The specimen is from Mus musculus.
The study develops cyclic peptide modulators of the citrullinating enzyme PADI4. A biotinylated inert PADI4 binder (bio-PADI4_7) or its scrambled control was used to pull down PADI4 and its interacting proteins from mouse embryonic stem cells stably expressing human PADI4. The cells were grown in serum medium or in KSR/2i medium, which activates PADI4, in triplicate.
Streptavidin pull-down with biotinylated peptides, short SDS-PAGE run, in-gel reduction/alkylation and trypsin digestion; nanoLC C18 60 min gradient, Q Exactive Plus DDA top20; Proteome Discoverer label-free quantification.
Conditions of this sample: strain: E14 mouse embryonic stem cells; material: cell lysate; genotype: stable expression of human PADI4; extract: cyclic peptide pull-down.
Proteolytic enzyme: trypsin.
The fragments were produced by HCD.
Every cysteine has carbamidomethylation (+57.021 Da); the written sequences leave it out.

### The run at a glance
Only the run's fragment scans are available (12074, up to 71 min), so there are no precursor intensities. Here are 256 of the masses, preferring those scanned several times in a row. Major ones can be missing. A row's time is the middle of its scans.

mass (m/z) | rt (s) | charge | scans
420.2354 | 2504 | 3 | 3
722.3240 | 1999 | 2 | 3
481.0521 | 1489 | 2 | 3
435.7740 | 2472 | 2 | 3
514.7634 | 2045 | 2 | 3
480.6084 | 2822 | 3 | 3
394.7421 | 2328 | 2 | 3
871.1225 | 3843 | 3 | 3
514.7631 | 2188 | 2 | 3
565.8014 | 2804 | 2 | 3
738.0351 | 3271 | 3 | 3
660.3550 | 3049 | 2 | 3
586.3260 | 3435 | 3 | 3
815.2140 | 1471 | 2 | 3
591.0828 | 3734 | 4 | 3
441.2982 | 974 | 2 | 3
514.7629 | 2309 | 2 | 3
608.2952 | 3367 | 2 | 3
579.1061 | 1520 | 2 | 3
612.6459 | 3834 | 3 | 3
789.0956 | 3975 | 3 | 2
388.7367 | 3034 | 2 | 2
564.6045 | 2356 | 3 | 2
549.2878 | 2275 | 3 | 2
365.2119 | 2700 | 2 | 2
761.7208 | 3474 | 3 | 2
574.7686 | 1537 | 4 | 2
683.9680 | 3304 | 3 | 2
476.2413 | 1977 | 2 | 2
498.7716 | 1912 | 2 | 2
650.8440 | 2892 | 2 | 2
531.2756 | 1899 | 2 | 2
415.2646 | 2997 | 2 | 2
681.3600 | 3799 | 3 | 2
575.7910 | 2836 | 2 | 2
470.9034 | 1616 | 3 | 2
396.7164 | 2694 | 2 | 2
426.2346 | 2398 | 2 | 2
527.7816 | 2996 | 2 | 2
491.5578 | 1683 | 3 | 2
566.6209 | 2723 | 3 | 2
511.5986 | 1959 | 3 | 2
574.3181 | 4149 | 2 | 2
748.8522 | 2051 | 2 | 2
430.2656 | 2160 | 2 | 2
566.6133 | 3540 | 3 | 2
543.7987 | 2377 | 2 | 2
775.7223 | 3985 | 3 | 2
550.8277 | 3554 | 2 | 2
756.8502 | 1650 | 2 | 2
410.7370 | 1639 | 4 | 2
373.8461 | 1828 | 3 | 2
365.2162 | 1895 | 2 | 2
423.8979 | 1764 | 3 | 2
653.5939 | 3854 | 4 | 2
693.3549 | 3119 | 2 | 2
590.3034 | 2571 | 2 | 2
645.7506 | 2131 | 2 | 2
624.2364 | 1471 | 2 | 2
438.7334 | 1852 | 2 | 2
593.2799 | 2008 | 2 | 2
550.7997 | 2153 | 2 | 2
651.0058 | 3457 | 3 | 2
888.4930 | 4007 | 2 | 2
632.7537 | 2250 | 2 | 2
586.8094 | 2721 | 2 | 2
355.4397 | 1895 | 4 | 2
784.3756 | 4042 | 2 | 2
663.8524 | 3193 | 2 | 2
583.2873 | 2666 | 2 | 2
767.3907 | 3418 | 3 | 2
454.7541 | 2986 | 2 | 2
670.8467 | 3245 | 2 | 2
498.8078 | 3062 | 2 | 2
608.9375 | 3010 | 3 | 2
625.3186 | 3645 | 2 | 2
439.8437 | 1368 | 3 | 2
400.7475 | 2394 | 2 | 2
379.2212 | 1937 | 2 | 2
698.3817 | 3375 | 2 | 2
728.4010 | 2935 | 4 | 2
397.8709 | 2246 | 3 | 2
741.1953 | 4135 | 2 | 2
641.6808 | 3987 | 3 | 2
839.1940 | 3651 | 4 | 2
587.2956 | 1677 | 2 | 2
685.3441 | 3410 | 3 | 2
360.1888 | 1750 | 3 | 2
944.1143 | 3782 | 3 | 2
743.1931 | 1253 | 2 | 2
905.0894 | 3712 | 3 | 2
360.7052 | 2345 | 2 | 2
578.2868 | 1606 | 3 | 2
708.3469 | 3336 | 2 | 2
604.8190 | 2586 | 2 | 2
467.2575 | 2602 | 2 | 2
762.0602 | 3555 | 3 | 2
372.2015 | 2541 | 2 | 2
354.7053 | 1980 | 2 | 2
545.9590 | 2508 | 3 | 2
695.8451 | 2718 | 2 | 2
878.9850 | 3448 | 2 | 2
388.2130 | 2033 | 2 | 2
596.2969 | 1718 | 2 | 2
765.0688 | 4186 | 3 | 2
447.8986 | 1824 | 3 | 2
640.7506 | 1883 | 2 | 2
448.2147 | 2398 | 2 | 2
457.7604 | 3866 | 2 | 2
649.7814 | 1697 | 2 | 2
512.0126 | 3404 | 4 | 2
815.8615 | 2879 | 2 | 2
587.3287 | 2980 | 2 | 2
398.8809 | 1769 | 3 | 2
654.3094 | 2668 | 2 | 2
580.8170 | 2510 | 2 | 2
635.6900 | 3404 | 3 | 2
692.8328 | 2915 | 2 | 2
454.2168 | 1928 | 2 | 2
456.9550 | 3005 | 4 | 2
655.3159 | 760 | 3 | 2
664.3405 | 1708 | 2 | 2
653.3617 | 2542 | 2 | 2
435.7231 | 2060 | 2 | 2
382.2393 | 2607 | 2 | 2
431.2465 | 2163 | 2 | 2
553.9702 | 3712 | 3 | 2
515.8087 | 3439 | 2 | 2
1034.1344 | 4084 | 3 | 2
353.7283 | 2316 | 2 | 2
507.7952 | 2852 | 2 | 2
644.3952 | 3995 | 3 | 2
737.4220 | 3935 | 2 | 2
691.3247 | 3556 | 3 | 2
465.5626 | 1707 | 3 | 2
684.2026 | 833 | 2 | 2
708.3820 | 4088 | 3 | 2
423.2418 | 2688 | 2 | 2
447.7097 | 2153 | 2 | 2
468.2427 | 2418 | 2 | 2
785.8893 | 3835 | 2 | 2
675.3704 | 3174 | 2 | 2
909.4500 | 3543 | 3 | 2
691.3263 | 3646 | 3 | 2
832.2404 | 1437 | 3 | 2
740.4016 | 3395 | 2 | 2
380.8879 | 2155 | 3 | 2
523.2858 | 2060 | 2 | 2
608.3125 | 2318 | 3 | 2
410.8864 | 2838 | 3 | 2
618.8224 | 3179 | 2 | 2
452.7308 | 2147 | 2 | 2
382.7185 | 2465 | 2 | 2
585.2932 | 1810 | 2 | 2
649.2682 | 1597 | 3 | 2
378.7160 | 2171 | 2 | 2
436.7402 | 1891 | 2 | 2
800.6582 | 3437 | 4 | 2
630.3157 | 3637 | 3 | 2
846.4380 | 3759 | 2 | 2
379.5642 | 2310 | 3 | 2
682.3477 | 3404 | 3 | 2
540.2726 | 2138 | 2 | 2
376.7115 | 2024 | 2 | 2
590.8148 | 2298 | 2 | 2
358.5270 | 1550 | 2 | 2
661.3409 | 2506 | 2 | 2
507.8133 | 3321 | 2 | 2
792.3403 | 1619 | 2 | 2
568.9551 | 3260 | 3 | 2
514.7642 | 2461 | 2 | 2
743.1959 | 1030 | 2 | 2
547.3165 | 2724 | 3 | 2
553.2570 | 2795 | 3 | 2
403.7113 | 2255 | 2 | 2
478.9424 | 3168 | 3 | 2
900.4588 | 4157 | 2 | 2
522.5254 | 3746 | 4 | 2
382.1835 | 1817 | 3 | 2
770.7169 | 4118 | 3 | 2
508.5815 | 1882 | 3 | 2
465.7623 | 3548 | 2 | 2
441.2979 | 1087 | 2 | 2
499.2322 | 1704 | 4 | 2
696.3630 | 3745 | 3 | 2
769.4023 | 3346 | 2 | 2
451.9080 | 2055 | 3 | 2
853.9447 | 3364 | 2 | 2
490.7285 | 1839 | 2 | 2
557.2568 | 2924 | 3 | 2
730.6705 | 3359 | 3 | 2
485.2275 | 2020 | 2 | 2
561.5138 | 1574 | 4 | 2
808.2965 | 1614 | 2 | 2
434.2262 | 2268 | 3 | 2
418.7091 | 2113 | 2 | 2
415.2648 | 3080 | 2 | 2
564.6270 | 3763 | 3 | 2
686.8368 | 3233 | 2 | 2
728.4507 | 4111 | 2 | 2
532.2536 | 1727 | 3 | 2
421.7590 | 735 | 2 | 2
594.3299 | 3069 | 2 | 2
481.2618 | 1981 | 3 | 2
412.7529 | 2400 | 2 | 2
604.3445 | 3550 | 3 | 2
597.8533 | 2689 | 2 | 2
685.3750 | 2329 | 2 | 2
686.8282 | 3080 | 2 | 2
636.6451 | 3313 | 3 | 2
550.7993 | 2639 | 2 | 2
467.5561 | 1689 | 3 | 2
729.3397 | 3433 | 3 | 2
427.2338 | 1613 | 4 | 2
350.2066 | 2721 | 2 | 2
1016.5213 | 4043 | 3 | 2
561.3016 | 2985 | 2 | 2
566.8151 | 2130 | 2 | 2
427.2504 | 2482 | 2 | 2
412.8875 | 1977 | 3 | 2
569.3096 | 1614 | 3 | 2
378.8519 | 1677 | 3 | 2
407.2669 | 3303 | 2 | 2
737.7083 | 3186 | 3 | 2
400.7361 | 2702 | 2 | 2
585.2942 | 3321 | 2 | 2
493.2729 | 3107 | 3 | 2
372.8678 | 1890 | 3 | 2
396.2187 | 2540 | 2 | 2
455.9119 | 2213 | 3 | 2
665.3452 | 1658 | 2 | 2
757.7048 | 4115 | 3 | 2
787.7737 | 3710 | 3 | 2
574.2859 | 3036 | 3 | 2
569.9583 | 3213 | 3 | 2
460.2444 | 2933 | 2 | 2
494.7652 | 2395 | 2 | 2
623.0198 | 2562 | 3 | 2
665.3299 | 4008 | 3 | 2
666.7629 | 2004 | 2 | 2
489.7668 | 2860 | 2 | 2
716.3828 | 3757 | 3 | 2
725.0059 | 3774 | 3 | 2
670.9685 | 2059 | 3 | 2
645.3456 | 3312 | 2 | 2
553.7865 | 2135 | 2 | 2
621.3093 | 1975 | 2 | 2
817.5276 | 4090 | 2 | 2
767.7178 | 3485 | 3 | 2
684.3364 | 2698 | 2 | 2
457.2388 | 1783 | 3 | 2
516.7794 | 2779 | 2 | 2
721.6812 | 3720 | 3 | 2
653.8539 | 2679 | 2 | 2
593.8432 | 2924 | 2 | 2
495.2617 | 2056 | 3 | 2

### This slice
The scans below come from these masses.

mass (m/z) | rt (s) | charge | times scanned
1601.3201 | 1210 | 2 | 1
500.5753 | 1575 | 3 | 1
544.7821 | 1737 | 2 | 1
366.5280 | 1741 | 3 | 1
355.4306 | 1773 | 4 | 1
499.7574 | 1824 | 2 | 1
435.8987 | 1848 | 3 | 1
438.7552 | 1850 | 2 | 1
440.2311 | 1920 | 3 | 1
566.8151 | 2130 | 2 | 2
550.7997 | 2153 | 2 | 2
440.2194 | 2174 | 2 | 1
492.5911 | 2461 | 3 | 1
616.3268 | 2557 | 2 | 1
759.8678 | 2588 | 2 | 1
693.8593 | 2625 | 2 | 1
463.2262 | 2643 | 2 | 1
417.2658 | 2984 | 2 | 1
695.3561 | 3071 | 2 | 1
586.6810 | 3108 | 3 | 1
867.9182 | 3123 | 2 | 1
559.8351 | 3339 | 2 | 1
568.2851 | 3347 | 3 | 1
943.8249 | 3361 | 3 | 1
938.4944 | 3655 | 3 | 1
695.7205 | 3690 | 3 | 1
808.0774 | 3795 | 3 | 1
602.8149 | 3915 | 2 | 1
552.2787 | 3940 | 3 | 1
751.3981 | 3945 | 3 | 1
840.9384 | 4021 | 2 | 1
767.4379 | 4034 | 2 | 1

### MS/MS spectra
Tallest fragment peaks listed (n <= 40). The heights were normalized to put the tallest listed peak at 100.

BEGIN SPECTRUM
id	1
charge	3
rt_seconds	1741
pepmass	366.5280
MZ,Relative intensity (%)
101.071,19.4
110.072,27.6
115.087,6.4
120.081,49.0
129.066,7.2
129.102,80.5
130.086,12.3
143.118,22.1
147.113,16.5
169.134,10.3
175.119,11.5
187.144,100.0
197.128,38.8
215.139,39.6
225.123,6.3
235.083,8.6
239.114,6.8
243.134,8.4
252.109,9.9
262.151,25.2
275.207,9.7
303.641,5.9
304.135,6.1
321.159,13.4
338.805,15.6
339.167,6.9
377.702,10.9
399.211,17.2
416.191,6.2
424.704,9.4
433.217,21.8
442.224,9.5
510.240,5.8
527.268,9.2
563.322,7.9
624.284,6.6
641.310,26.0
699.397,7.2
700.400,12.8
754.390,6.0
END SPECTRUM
Explained peaks: {"a2": 187.144, "b2": 215.139, "b2-H2O": 197.128, "imm(H)": 110.072, "y5": 641.310, "y2": 262.151, "y7-H2O++": 433.217, "imm(Q)": 101.071, "y3": 399.211, "y5++": 321.159, "y1": 175.119, "y6++": 377.702, "y7++": 442.224, "y4": 527.268, "internal-LE": 243.134, "y5-NH3": 624.284, "internal-LE-H2O": 225.123, "y6": 754.390, "y4-NH3": 510.240}
First choice: TLELNQHSR
Match confidence: very high

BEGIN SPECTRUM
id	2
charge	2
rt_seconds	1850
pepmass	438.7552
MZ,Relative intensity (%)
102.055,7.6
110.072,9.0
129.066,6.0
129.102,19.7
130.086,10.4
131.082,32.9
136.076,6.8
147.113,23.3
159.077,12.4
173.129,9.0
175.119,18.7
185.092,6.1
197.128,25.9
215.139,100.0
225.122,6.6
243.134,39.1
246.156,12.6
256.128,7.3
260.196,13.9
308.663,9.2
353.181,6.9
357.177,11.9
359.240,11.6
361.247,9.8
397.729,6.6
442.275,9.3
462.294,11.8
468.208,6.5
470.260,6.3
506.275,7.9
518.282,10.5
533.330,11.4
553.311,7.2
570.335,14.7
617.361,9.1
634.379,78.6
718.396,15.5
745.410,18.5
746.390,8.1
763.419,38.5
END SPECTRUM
Explained peaks: {"a2": 215.139, "y6": 634.379, "b2": 243.134, "y7": 763.419, "y1": 147.113, "y1-H2O": 129.102, "y7-H2O": 745.410, "y2": 260.196, "y4": 462.294, "y5": 533.330, "y1-NH3": 130.086, "y3": 361.247, "y7-NH3": 746.390, "imm(E)": 102.055, "b2-H2O": 225.122}
First choice: IETATTLK
Match confidence: very high

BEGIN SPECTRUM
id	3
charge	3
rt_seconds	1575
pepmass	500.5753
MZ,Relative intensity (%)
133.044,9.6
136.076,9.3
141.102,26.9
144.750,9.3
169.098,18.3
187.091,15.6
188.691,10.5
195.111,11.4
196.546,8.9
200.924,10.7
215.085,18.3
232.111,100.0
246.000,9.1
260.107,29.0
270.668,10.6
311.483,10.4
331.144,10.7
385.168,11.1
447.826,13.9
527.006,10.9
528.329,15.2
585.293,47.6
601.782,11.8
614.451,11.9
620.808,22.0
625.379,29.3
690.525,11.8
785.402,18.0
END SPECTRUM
Explained peaks: {"a2": 232.111, "y10++": 585.293, "y5": 625.379, "b2": 260.107, "internal-AP-CO": 141.102, "y11++": 620.808, "internal-AP": 169.098, "y6": 785.402, "y4": 528.329, "internal-PP": 195.111, "b3": 331.144, "a1": 133.044}
First choice: CVAPATDCPPQKR
Match confidence: high

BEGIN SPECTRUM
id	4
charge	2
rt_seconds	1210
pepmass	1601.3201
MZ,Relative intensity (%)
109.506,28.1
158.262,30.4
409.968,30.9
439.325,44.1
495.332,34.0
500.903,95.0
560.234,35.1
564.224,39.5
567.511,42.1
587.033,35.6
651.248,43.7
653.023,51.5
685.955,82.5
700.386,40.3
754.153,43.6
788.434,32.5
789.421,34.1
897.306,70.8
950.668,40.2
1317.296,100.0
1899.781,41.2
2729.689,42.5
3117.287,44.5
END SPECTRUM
Explained peaks: none
First choice: unidentified

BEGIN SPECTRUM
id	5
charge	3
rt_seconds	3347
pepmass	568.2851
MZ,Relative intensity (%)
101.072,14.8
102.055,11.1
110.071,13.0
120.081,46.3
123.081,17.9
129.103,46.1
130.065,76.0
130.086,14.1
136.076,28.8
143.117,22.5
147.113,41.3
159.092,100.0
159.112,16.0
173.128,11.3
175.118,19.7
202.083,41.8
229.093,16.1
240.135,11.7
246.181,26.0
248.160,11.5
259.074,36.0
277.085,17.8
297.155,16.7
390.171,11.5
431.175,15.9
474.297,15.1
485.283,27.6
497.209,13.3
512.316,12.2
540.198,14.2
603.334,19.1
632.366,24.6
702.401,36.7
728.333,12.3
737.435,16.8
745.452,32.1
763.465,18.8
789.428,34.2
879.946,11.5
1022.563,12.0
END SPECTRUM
Explained peaks: {"imm(W)": 159.092, "y1-H2O": 129.103, "y1": 147.113, "y6": 702.401, "y7": 789.428, "y2": 246.181, "y5": 603.334, "b2": 229.093, "internal-SVED": 431.175, "y4": 474.297, "imm(Q)": 101.072, "y1-NH3": 130.086, "b5-H2O": 497.209, "b7": 728.333, "imm(E)": 102.055}
First choice: NNQGTVNWSVEDIVK
Match confidence: very high

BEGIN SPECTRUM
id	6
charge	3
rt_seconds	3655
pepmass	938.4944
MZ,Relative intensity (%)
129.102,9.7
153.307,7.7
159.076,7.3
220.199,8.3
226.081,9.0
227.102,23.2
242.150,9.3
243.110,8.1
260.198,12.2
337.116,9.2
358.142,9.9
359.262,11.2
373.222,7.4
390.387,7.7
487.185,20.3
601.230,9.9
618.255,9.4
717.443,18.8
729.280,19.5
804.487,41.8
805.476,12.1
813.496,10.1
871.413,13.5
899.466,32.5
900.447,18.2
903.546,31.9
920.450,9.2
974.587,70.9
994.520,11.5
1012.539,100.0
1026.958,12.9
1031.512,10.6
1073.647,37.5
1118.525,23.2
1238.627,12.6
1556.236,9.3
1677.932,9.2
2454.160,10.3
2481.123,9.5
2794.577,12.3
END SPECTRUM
Explained peaks: {"b10": 1012.539, "y10": 974.587, "y8": 804.487, "y11": 1073.647, "b9": 899.466, "y9": 903.546, "internal-PE": 227.102, "internal-PEME": 487.185, "internal-PEMENQ": 729.280, "y7": 717.443, "b12": 1238.627, "y2": 260.198, "b10-H2O": 994.520, "y3": 359.262, "internal-PEM": 358.142, "internal-PEMEN": 601.230, "y1-H2O": 129.102, "internal-QI": 242.150, "b17++": 920.450, "internal-NQ": 243.110, "internal-SA": 159.076}
First choice: KGEQINSAALPEMENQVAVSSLSAVIK
Match confidence: high

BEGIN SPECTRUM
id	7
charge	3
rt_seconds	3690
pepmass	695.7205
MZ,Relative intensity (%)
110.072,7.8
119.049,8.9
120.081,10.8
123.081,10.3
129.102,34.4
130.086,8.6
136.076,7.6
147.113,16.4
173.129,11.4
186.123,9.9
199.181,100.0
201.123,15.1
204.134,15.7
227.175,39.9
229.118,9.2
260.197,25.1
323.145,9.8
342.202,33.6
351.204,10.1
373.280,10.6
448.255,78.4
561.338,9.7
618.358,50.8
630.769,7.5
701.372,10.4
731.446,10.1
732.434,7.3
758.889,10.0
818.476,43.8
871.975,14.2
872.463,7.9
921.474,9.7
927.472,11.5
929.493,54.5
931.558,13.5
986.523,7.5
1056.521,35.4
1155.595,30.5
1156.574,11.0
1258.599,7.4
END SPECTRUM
Explained peaks: {"a2": 199.181, "y16++": 929.493, "b2": 227.175, "y1-H2O": 129.102, "b3": 342.202, "y2": 260.197, "y1": 147.113, "y15++": 871.975, "y3": 373.280, "y12++": 701.372, "y13++": 758.889, "y1-NH3": 130.086}
First choice: IIDLIDREQGGDCLLLLK isolated at M+1
Match confidence: high

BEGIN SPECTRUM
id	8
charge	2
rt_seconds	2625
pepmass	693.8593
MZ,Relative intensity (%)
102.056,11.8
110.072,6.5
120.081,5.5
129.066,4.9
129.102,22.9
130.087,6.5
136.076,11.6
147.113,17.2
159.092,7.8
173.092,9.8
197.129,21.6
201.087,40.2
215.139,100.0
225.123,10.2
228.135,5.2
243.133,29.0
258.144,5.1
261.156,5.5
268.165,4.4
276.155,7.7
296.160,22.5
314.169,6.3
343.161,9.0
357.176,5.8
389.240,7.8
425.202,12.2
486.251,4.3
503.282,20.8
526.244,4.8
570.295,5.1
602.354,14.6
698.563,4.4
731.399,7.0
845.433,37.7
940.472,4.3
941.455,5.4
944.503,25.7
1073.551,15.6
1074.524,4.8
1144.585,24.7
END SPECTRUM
Explained peaks: {"a2": 215.139, "internal-AE": 201.087, "y7": 845.433, "b2": 243.133, "y8": 944.503, "y10": 1144.585, "y1-H2O": 129.102, "b3-H2O": 296.160, "y4": 503.282, "y1": 147.113, "y9": 1073.551, "y5": 602.354, "b4-H2O": 425.202, "a1": 102.056, "b2-H2O": 225.123, "internal-AE-CO": 173.092, "internal-EVN": 343.161, "y3": 389.240, "y2": 276.155, "y6": 731.399, "y1-NH3": 130.087, "b3": 314.169, "internal-NLE": 357.176, "internal-NL": 228.135, "y2-H2O": 258.144, "y4-NH3": 486.251}
First choice: EIAEVNEVNLEK
Match confidence: very high

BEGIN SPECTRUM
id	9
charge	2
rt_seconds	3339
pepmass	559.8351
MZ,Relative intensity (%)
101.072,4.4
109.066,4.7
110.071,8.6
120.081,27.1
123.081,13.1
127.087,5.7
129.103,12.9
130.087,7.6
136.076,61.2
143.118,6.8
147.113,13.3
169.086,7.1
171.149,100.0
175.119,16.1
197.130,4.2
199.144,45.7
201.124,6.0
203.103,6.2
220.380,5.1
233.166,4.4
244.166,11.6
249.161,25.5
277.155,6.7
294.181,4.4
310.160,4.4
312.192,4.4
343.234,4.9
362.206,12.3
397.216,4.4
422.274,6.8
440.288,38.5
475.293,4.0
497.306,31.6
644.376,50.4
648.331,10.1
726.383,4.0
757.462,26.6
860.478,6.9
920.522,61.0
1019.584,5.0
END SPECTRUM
Explained peaks: {"a2": 171.149, "imm(Y)": 136.076, "y8": 920.522, "y6": 644.376, "b2": 199.144, "y4": 440.288, "y5": 497.306, "imm(F)": 120.081, "y7": 757.462, "y5++": 249.161, "y1": 147.113, "y1-H2O": 129.103, "b3": 362.206, "y1-NH3": 130.087, "y4-H2O": 422.274, "internal-YI": 277.155, "y9": 1019.584, "y3": 343.234, "internal-PPV": 294.181, "internal-PV": 197.130, "b4": 475.293}
First choice: VVYIFGPPVK
Match confidence: very high

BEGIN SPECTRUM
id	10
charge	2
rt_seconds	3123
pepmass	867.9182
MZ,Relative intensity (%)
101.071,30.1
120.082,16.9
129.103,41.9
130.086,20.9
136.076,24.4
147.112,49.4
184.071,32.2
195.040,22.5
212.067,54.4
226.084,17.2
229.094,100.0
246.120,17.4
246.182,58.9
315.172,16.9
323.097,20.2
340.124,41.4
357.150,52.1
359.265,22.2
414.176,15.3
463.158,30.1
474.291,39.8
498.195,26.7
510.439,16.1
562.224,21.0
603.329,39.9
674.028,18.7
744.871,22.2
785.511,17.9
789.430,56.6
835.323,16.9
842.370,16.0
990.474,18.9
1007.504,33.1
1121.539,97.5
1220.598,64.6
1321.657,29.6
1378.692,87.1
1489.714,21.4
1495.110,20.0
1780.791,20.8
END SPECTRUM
Against scan 5, the neutral mass is about 31.99 Da heavier. Shared peaks include scan 5's b2, y1, y2, y4, y5 and y7.
Explained peaks: {"b2": 229.094, "y9": 1121.539, "y12": 1378.692, "y10": 1220.598, "y2": 246.182, "y7": 789.430, "b2-NH3": 212.067, "b3": 357.150, "y1": 147.112, "y1-H2O": 129.103, "b3-NH3": 340.124, "y5": 603.329, "y4": 474.291, "y8": 1007.504, "imm(Q)": 101.071, "y11": 1321.657, "b5-NH3": 498.195, "y3": 359.265, "y13-H2O++": 744.871, "y13-NH3": 1489.714, "y1-NH3": 130.086, "y8-NH3": 990.474, "b4": 414.176}
First choice: NNQGTVNW(diox)SVEDIVK
Match confidence: high

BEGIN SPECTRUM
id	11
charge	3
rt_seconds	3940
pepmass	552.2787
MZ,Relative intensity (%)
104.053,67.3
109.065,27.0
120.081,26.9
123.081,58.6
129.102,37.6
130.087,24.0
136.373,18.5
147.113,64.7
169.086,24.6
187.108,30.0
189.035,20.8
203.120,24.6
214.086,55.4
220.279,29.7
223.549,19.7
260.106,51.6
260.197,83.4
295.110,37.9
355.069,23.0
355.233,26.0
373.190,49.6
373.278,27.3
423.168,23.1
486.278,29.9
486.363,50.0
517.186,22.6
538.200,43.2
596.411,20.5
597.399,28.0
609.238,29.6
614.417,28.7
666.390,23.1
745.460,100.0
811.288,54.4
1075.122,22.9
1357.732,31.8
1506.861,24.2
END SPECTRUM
Explained peaks: {"y6": 745.460, "y2": 260.197, "imm(M)": 104.053, "y1": 147.113, "b7": 811.288, "internal-MQ": 260.106, "y4": 486.363, "internal-MQL": 373.190, "b4": 538.200, "b2": 295.110, "y1-H2O": 129.102, "b5": 609.238, "y5": 614.417, "y5-NH3": 597.399, "y3": 373.278, "imm(F)": 120.081, "internal-QLL": 355.233, "y1-NH3": 130.087, "b3": 423.168}
First choice: FM(ox)QDASDVMQLLLK
Match confidence: very high

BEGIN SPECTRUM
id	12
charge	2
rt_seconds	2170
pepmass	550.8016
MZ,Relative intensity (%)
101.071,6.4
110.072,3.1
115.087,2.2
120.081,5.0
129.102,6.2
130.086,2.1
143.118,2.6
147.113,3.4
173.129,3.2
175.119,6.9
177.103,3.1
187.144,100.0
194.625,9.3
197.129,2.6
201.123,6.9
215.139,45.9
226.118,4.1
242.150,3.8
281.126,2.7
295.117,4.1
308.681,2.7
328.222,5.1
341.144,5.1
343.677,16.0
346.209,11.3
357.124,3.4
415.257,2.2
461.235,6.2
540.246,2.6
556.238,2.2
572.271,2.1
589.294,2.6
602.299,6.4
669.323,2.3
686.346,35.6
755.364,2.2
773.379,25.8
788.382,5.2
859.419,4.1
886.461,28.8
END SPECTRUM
Explained peaks: {"a2": 187.144, "b2": 215.139, "y7": 686.346, "y9": 886.461, "y8": 773.379, "y7++": 343.677, "y4": 346.209, "y2-NH3": 201.123, "imm(Q)": 101.071, "y5": 461.235, "y1-H2O": 129.102, "b3": 328.222, "internal-PQD": 341.144, "internal-PQ": 226.118, "y1": 147.113, "y6": 589.294, "b2-H2O": 197.129, "y7-NH3": 669.323, "b4": 415.257, "y8-H2O": 755.364, "y1-NH3": 130.086, "y6-NH3": 572.271}
First choice: TLLSPQDGAAK
Match confidence: very high

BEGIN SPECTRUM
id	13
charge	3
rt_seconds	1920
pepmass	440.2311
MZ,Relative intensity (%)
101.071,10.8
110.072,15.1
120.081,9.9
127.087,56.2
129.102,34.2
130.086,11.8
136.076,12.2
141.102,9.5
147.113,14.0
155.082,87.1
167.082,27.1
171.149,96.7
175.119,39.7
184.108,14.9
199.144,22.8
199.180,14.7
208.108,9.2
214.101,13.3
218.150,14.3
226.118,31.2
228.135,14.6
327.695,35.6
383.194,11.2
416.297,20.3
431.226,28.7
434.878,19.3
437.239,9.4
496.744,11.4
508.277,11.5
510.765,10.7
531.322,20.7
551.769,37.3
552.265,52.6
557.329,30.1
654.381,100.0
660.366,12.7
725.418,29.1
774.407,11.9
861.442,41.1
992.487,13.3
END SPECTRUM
Explained peaks: {"a2": 171.149, "y9-NH3++": 552.265, "y7": 861.442, "y1": 175.119, "y9-H2O++": 551.769, "y7++": 431.226, "b2": 199.144, "y4": 531.322, "y3": 416.297, "y8": 992.487, "y5": 660.366, "y6": 774.407, "y8++": 496.744, "imm(Q)": 101.071}
First choice: VVQMSNEDIKR
Match confidence: very high
Looks chimeric with: GPAPPLEAK (2+, m/z 440.25): y1 147.113, b2 155.082, y2 218.150, b3 226.118, y5 557.329, y6 654.381, y7 725.418

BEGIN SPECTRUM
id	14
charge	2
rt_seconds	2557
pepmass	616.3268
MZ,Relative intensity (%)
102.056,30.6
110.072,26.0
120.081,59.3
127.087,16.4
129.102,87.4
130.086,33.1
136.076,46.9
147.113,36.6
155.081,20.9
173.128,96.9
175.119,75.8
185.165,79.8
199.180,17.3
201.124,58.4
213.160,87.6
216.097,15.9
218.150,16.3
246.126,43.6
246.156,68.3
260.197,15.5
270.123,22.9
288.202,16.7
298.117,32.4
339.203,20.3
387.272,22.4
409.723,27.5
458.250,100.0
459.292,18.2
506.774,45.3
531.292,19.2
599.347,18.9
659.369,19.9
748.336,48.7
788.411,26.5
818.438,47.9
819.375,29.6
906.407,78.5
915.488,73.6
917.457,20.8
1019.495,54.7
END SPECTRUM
Explained peaks: {"b2": 213.160, "a2": 185.165, "y9": 906.407, "y1": 175.119, "y2": 246.156, "y10": 1019.495, "y7": 748.336, "y8": 819.375, "y5": 531.292, "internal-SAG": 216.097}
First choice: VLLSAGCAVDAR
Match confidence: very high

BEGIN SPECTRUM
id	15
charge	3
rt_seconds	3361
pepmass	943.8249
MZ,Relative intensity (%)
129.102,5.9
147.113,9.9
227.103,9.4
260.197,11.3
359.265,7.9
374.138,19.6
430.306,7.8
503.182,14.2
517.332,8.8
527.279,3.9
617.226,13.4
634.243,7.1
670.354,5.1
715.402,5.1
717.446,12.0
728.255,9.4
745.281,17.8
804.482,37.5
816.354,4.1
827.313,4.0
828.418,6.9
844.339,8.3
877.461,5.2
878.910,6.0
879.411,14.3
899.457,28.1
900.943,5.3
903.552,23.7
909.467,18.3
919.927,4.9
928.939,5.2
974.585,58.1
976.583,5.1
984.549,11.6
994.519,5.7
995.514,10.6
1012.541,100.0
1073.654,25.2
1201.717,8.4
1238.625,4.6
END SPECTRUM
Relative to scan 6, this peptide measures about 15.99 Da heavier. Recurring here: scan 6's b12, y2, y3, y7, y8, y9, y10 and y11.
Explained peaks: {"b10": 1012.541, "y10": 974.585, "y8": 804.482, "b9": 899.457, "y11": 1073.654, "y9": 903.552, "internal-PEM(ox)": 374.138, "y17++": 909.467, "internal-PEM(ox)ENQ": 745.281, "internal-PEM(ox)E": 503.182, "internal-PEM(ox)EN": 617.226, "y7": 717.446, "a10": 984.549, "y2": 260.197, "b10-NH3": 995.514, "y1": 147.113, "internal-PE": 227.103, "y5": 517.332, "y12": 1201.717, "y3": 359.265, "y4": 430.306, "b8": 828.418, "b16++": 878.910, "y1-H2O": 129.102, "b10-H2O": 994.519, "y17-NH3++": 900.943, "b6": 670.354, "b17-NH3++": 919.927, "b12": 1238.625}
First choice: KGEQINSAALPEM(ox)ENQVAVSSLSAVIK
Match confidence: very high

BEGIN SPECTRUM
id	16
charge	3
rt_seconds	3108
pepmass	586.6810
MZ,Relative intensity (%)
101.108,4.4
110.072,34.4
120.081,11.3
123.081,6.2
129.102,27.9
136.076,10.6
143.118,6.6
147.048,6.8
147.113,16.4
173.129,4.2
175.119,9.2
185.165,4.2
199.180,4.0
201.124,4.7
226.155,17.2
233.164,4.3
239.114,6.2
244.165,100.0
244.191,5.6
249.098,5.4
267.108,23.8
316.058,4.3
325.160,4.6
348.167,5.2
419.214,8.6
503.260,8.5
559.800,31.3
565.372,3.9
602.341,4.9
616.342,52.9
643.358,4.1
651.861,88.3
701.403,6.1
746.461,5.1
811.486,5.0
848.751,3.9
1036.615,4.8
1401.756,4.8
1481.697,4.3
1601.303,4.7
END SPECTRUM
Explained peaks: {"y2": 244.165, "b12++": 651.861, "b11++": 616.342, "imm(H)": 110.072, "b10++": 559.800, "y1-H2O": 129.102, "b2": 267.108, "y2-H2O": 226.155, "y1": 147.113, "b7++": 419.214, "b9++": 503.260, "a2": 239.114, "b2-H2O": 249.098, "b3-H2O": 348.167, "y14++": 746.461, "internal-LS": 201.124, "imm(K)": 101.108, "internal-LS-CO": 173.129, "internal-PALLAV": 565.372}
First choice: HEVLSRDPALLAVIPK
Match confidence: very high

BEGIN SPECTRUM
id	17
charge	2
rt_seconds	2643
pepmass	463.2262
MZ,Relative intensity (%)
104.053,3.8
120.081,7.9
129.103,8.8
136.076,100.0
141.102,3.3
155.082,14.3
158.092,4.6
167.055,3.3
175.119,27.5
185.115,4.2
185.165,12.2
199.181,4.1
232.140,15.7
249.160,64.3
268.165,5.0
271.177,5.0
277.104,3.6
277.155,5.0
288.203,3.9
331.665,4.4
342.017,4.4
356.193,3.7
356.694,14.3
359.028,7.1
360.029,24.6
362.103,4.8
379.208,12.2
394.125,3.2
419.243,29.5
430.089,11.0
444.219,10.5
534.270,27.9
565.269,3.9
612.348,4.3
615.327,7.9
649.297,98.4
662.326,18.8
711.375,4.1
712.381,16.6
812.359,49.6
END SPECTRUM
Explained peaks: {"imm(Y)": 136.076, "y5": 649.297, "a2": 249.160, "y6": 812.359, "y3": 419.243, "y4": 534.270, "y1": 175.119, "y2-NH3": 271.177, "b2": 277.155, "internal-DDM": 362.103, "y1-NH3": 158.092, "y2": 288.203, "imm(M)": 104.053, "internal-YDD": 394.125}
First choice: LYDDMIR
Match confidence: very high

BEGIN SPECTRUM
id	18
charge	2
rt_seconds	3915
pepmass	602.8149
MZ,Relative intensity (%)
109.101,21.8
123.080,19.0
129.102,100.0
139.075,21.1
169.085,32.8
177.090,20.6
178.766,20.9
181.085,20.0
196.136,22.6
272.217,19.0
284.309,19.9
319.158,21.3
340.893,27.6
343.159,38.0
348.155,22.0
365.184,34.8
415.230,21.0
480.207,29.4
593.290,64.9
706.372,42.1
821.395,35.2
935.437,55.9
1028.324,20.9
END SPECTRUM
Explained peaks: {"a2": 129.102, "y4": 593.290, "y7": 935.437, "y5": 706.372, "internal-IND": 343.159, "y6": 821.395, "y2": 365.184, "y3": 480.207, "y2-NH3": 348.155}
First choice: GVINDILDW(diox)K
Match confidence: high

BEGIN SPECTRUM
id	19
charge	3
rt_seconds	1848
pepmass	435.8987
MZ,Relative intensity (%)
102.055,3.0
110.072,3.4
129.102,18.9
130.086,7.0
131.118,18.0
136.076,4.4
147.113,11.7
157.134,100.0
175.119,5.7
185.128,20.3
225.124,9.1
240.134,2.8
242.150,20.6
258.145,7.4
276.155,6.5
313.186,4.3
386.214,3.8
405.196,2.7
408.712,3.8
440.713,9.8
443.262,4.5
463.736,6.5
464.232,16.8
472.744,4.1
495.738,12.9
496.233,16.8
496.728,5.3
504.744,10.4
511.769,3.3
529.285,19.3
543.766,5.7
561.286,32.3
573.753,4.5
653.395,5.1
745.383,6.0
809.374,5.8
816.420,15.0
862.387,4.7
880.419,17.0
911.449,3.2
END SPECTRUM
Explained peaks: {"a2": 157.134, "y9++": 561.286, "internal-LQ": 242.150, "b2": 185.128, "y9-CH4SO++": 529.285, "y1-H2O": 129.102, "y7": 880.419, "y8-NH3++": 496.233, "y7-CH4SO": 816.420, "y8-H2O++": 495.738, "y1": 147.113, "y8++": 504.744, "y7++": 440.713, "y2-H2O": 258.145, "y1-NH3": 130.086, "y2": 276.155, "b7": 745.383, "y6": 809.374, "internal-LQA": 313.186, "y8-CH4SO++": 472.744, "y7-CH4SO++": 408.712, "imm(E)": 102.055, "y3": 405.196}
First choice: AILQATM(ox)REEK
Match confidence: very high

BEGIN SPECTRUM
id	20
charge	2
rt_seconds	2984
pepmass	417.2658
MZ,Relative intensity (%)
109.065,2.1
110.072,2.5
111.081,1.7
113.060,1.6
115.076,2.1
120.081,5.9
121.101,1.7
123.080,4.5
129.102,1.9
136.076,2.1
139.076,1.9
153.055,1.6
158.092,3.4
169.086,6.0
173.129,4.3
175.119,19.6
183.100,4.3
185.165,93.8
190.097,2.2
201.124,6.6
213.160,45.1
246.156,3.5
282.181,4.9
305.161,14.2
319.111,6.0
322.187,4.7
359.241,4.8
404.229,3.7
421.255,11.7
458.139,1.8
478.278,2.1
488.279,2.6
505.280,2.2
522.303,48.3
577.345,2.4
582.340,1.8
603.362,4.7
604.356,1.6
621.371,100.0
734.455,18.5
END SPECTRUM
Explained peaks: {"y5": 621.371, "a2": 185.165, "y4": 522.303, "b2": 213.160, "y1": 175.119, "y6": 734.455, "y2-NH3": 305.161, "y3": 421.255, "internal-VT": 201.124, "imm(F)": 120.081, "y5-H2O": 603.362, "y2": 322.187, "internal-VT-CO": 173.129, "y3-NH3": 404.229, "y1-NH3": 158.092, "y4-NH3": 505.280}
First choice: VLVTVFR
Match confidence: very high

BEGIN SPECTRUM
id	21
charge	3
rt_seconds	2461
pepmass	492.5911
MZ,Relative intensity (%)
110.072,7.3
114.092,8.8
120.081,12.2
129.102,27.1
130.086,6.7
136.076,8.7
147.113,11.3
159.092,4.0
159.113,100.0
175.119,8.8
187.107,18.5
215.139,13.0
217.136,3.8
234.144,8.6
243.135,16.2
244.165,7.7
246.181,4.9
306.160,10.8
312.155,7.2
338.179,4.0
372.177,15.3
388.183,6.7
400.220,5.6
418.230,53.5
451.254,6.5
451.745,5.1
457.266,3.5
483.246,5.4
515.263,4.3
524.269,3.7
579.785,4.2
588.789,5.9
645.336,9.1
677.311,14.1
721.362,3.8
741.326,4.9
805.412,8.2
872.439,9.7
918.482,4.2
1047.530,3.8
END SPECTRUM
Explained peaks: {"a2": 159.113, "y4": 418.230, "y1-H2O": 129.102, "b2": 187.107, "internal-LE": 243.135, "internal-LEE": 372.177, "y7": 677.311, "internal-LE-CO": 215.139, "y1": 147.113, "y12++": 645.336, "y2": 234.144, "y8": 805.412, "internal-KGSD": 388.183, "y1-NH3": 130.086, "y11++": 588.789, "y4-H2O": 400.220, "y10-H2O++": 515.263, "y9": 918.482, "y11-H2O++": 579.785, "y10": 1047.530, "y10++": 524.269}
First choice: SVLEEIKGSDPSSK
Match confidence: very high

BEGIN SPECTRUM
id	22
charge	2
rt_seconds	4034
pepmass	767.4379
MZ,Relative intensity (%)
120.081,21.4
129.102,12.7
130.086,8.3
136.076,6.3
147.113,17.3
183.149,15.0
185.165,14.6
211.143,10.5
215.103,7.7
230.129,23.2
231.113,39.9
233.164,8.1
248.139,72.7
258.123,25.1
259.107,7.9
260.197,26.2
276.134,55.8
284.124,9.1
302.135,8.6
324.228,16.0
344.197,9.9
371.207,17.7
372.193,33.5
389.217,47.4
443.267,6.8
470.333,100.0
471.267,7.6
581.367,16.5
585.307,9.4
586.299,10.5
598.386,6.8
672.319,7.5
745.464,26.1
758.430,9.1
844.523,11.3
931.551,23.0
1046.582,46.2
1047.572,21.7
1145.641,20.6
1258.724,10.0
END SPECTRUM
Explained peaks: {"y4": 470.333, "a2": 248.139, "b2": 276.134, "b3": 389.217, "y9": 1046.582, "b3-NH3": 372.193, "y2": 260.197, "y6": 745.464, "b2-H2O": 258.123, "y8": 931.551, "imm(F)": 120.081, "y10": 1145.641, "b3-H2O": 371.207, "y1": 147.113, "y5-NH3": 581.367, "internal-PIL": 324.228, "internal-PI-CO": 183.149, "y1-H2O": 129.102, "y7": 844.523, "internal-PI": 211.143, "b5-NH3": 586.299, "y11": 1258.724, "b5-H2O": 585.307, "internal-VDS-H2O": 284.124, "parent-H2O++": 758.430, "internal-VDS": 302.135, "y1-NH3": 130.086, "b2-NH3": 259.107, "internal-VD": 215.103, "b4-NH3": 471.267, "y5": 598.386}
First choice: QFLVDSVFQPILK
Match confidence: very high

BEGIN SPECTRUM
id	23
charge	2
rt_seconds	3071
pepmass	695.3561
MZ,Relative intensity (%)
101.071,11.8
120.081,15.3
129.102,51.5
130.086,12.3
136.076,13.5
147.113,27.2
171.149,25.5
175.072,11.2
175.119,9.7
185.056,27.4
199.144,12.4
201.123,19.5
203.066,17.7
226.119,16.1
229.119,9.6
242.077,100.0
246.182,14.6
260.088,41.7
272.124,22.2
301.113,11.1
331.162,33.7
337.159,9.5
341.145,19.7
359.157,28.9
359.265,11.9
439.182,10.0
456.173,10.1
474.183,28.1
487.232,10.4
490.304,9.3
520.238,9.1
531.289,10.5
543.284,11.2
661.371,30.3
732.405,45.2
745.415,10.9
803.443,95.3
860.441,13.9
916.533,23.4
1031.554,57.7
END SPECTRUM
Explained peaks: {"b3-H2O": 242.077, "y8": 803.443, "y10": 1031.554, "y1-H2O": 129.102, "y7": 732.405, "b3": 260.088, "a4": 331.162, "y6": 661.371, "b4": 359.157, "b5": 474.183, "b2-H2O": 185.056, "y1": 147.113, "y9": 916.533, "internal-GVD": 272.124, "b4-H2O": 341.145, "internal-DI-CO": 201.123, "b2": 203.066, "y2": 246.182, "y1-NH3": 130.086, "y3": 359.265, "a2": 175.072, "b5-H2O": 456.173, "internal-DI": 229.119, "y4": 490.304}
First choice: DSGVDIAAGNMLVK
Match confidence: very high

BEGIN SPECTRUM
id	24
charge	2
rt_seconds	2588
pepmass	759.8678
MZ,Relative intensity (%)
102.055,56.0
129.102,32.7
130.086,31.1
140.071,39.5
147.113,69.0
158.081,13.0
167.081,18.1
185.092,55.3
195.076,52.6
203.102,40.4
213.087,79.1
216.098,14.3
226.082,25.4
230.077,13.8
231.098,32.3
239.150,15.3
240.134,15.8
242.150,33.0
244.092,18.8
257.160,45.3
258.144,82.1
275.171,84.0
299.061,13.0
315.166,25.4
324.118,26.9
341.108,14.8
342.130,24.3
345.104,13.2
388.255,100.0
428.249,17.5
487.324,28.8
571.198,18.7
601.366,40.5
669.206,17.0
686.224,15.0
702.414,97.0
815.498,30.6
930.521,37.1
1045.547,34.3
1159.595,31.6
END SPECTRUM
Explained peaks: {"y3": 388.255, "y6": 702.414, "y2": 275.171, "y2-NH3": 258.144, "b2-H2O": 213.087, "y1": 147.113, "a1": 102.055, "y2-H2O": 257.160, "y5": 601.366, "a2": 203.102, "y8": 930.521, "y9": 1045.547, "internal-IQ": 242.150, "y1-H2O": 129.102, "b2": 231.098, "y10": 1159.595, "y1-NH3": 130.086, "y7": 815.498, "y4": 487.324, "internal-EN-H2O": 226.082, "internal-TNV": 315.166, "b3-H2O": 342.130, "internal-EN": 244.092, "b5-H2O": 571.198, "internal-LTNV": 428.249, "b6-H2O": 686.224, "internal-TN": 216.098, "internal-ND": 230.077, "internal-NDD": 345.104}
First choice: ETENDDLTNVIQK
Match confidence: very high

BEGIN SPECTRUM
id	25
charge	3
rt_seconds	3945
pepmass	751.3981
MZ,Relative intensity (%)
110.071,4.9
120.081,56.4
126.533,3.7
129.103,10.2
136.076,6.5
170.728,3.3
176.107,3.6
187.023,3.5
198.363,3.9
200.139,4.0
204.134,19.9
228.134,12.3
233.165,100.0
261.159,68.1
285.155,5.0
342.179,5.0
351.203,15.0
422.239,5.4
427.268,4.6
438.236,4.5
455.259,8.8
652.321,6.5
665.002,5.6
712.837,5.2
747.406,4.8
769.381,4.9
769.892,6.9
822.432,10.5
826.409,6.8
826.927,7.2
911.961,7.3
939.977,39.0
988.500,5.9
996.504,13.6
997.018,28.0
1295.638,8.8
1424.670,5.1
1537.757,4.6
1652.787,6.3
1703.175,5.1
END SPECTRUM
Explained peaks: {"a2": 233.165, "b2": 261.159, "imm(F)": 120.081, "y18++": 939.977, "y2": 204.134, "y3": 351.203, "y19++": 996.504, "internal-LN": 228.134, "y1-H2O": 129.103, "y15++": 826.409, "internal-GLN": 285.155, "internal-GGLN": 342.179, "y14++": 769.381, "y14": 1537.757, "internal-KA": 200.139, "y3++": 176.107}
First choice: LFIGGLNTETN(deam)EKALEAVFGK
Match confidence: moderate

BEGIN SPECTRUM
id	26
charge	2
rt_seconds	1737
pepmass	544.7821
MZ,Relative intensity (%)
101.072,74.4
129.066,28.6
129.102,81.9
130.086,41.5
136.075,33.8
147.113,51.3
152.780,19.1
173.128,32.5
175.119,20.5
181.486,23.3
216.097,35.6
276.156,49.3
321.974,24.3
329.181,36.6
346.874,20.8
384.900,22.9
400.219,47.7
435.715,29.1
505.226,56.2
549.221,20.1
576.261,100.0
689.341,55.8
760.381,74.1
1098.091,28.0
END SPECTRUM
Explained peaks: {"y6": 576.261, "y1-H2O": 129.102, "imm(Q)": 101.072, "y8": 760.381, "y5": 505.226, "y7": 689.341, "y1": 147.113, "y2": 276.156, "b4": 400.219, "y1-NH3": 130.086, "b3": 329.181, "internal-SQ": 216.097, "a2": 173.128, "y9-H2O++": 435.715, "internal-AG": 129.066}
First choice: LSQAIAGGDEK
Match confidence: very high

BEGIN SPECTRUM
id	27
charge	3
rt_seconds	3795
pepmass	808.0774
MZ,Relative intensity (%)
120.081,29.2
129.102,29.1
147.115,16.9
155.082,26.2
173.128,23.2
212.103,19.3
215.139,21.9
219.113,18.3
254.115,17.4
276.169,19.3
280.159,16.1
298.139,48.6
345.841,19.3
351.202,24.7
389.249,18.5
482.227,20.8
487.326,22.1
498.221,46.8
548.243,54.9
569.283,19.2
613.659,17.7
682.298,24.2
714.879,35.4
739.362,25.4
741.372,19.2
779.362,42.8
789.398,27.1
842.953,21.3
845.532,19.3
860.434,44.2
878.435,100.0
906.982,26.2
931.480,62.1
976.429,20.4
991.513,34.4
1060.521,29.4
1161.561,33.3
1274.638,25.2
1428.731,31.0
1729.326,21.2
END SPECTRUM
Explained peaks: {"y9": 931.480, "internal-PAE": 298.139, "internal-PAEAE": 498.221, "y8": 860.434, "y14++": 714.879, "y11": 1161.561, "y14": 1428.731, "y10": 1060.521, "y7": 789.398, "y12": 1274.638, "b7": 682.298, "b5": 482.227, "y2": 276.169, "y15-H2O++": 741.372, "y3": 389.249}
First choice: (ac)-AAPAEAEVAAAPGLTEAAEAAELTR
Match confidence: high

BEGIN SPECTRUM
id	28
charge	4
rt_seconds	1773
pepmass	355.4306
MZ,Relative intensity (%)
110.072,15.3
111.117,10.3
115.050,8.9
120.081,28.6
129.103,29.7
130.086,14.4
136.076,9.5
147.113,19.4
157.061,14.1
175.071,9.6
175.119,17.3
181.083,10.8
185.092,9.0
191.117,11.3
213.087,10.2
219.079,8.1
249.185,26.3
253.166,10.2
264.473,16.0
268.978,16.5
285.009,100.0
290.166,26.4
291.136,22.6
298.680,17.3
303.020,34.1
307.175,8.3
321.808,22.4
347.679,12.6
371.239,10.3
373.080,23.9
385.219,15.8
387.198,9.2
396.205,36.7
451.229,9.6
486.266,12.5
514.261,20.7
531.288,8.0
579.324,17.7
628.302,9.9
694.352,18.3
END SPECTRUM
Explained peaks: {"y6++": 396.205, "y1-H2O": 129.103, "imm(F)": 120.081, "y4++": 290.166, "b4": 514.261, "y1": 147.113, "y5": 694.352, "y4": 579.324, "y6+++": 264.473, "b3": 385.219, "y1-NH3": 130.086, "y5++": 347.679, "a4": 486.266, "b2-NH3": 253.166, "b5": 628.302, "y6-H2O++": 387.198}
First choice: LRDENPDFREK
Match confidence: very high

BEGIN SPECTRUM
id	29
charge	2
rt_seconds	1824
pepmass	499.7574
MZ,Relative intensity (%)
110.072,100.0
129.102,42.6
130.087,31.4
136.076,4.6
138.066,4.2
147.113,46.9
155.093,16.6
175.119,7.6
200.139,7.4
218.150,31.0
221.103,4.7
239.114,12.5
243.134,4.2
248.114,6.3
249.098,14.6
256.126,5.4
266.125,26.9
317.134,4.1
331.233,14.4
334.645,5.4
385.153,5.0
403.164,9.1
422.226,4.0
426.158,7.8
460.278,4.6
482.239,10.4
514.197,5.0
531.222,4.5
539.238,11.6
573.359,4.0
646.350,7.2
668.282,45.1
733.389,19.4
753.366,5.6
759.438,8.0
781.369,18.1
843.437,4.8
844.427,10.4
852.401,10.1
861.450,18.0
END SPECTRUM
Explained peaks: {"imm(H)": 110.072, "y1": 147.113, "b5": 668.282, "y1-H2O": 129.102, "y1-NH3": 130.087, "y2": 218.150, "b2": 266.125, "y6": 733.389, "b6": 781.369, "y7": 861.450, "b2-NH3": 249.098, "y3": 331.233, "b4": 539.238, "y7-NH3": 844.427, "b7": 852.401, "internal-CLE": 403.164, "b3": 426.158, "y2-H2O": 200.139, "b2-H2O": 248.114, "a6": 753.366, "b5++": 334.645, "internal-CLE-H2O": 385.153, "y7-H2O": 843.437, "y4": 460.278, "internal-QCLE": 531.222, "internal-LE": 243.134, "y5": 573.359, "y7-H2O++": 422.226}
First choice: HQCLELAK
Match confidence: very high

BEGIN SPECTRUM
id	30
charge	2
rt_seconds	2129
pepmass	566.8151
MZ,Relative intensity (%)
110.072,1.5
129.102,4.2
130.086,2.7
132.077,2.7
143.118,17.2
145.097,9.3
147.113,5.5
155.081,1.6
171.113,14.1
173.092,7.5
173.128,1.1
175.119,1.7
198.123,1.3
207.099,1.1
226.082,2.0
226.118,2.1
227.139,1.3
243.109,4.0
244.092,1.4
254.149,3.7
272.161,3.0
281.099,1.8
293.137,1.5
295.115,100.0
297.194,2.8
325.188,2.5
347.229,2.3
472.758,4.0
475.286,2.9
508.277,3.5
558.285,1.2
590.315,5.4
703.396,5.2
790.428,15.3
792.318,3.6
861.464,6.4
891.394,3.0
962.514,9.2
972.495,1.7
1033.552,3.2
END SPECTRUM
Explained peaks: {"a2": 143.118, "y7": 790.428, "b2": 171.113, "internal-AT-CO": 145.097, "y9": 962.514, "internal-AT": 173.092, "y8": 861.464, "y1": 147.113, "y5": 590.315, "y6": 703.396, "y1-H2O": 129.102, "y9-H2O++": 472.758, "b3-H2O": 254.149, "y10-H2O++": 508.277, "y10": 1033.552, "b3": 272.161, "y4": 475.286, "y1-NH3": 130.086, "b4-H2O": 325.188, "y3": 347.229, "internal-AT-H2O": 155.081, "internal-DQ": 244.092}
First choice: VATASLDQTVK
Match confidence: very high

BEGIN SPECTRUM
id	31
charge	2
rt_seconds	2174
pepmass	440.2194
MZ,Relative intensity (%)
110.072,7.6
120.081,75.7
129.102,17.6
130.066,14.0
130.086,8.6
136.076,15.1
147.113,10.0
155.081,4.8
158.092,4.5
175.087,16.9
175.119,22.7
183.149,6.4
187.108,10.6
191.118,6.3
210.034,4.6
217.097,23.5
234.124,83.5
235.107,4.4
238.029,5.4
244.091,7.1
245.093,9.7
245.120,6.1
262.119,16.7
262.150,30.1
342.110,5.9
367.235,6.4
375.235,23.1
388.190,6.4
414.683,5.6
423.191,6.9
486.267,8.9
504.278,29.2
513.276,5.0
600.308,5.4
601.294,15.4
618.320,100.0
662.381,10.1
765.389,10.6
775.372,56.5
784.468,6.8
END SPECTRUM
Explained peaks: {"y5": 618.320, "a2": 234.124, "imm(F)": 120.081, "y2": 262.150, "y4": 504.278, "y3": 375.235, "y1": 175.119, "b2": 262.119, "y5-NH3": 601.294, "y6": 765.389, "b2-NH3": 245.093, "y4-H2O": 486.267, "internal-NE": 244.091, "y5-H2O": 600.308, "y1-NH3": 158.092}
First choice: NFNELSR
Match confidence: very high

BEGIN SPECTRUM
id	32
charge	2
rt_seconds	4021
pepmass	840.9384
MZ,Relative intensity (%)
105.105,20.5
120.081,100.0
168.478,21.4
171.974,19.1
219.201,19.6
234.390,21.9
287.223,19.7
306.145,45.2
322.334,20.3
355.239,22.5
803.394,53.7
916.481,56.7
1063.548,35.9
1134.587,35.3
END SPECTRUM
Explained peaks: {"imm(F)": 120.081, "y9": 916.481, "y8": 803.394, "b3": 306.145, "y10": 1063.548, "y11": 1134.587}
First choice: SAFLQAFLGNSLGEAR
Match confidence: high

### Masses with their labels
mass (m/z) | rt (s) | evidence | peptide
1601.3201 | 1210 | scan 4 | unlabelled
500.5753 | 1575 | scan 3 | CVAPATDCPPQKR
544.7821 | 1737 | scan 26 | LSQAIAGGDEK
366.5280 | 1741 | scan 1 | TLELNQHSR
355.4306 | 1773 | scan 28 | LRDENPDFREK
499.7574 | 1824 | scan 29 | HQCLELAK
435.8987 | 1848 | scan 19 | AILQATM(ox)REEK
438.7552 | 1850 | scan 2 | IETATTLK
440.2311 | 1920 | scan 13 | VVQMSNEDIKR
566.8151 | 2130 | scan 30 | VATASLDQTVK
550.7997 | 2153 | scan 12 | TLLSPQDGAAK
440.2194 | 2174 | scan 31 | NFNELSR
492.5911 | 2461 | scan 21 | SVLEEIKGSDPSSK
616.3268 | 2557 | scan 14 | VLLSAGCAVDAR
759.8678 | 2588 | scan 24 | ETENDDLTNVIQK
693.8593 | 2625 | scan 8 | EIAEVNEVNLEK
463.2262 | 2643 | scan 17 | LYDDMIR
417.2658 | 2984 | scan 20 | VLVTVFR
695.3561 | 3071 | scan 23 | DSGVDIAAGNMLVK
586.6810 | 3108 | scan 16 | HEVLSRDPALLAVIPK
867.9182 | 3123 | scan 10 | NNQGTVNW(diox)SVEDIVK
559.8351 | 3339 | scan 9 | VVYIFGPPVK
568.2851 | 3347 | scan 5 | NNQGTVNWSVEDIVK
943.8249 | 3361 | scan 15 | KGEQINSAALPEM(ox)ENQVAVSSLSAVIK
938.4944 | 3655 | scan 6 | KGEQINSAALPEMENQVAVSSLSAVIK
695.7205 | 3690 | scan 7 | IIDLIDREQGGDCLLLLK isolated at M+1
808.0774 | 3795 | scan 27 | (ac)-AAPAEAEVAAAPGLTEAAEAAELTR
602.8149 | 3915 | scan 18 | GVINDILDW(diox)K
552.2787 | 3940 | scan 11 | FM(ox)QDASDVMQLLLK
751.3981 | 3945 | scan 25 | LFIGGLNTETN(deam)EKALEAVFGK (uncertain)
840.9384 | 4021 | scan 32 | SAFLQAFLGNSLGEAR
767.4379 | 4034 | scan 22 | QFLVDSVFQPILK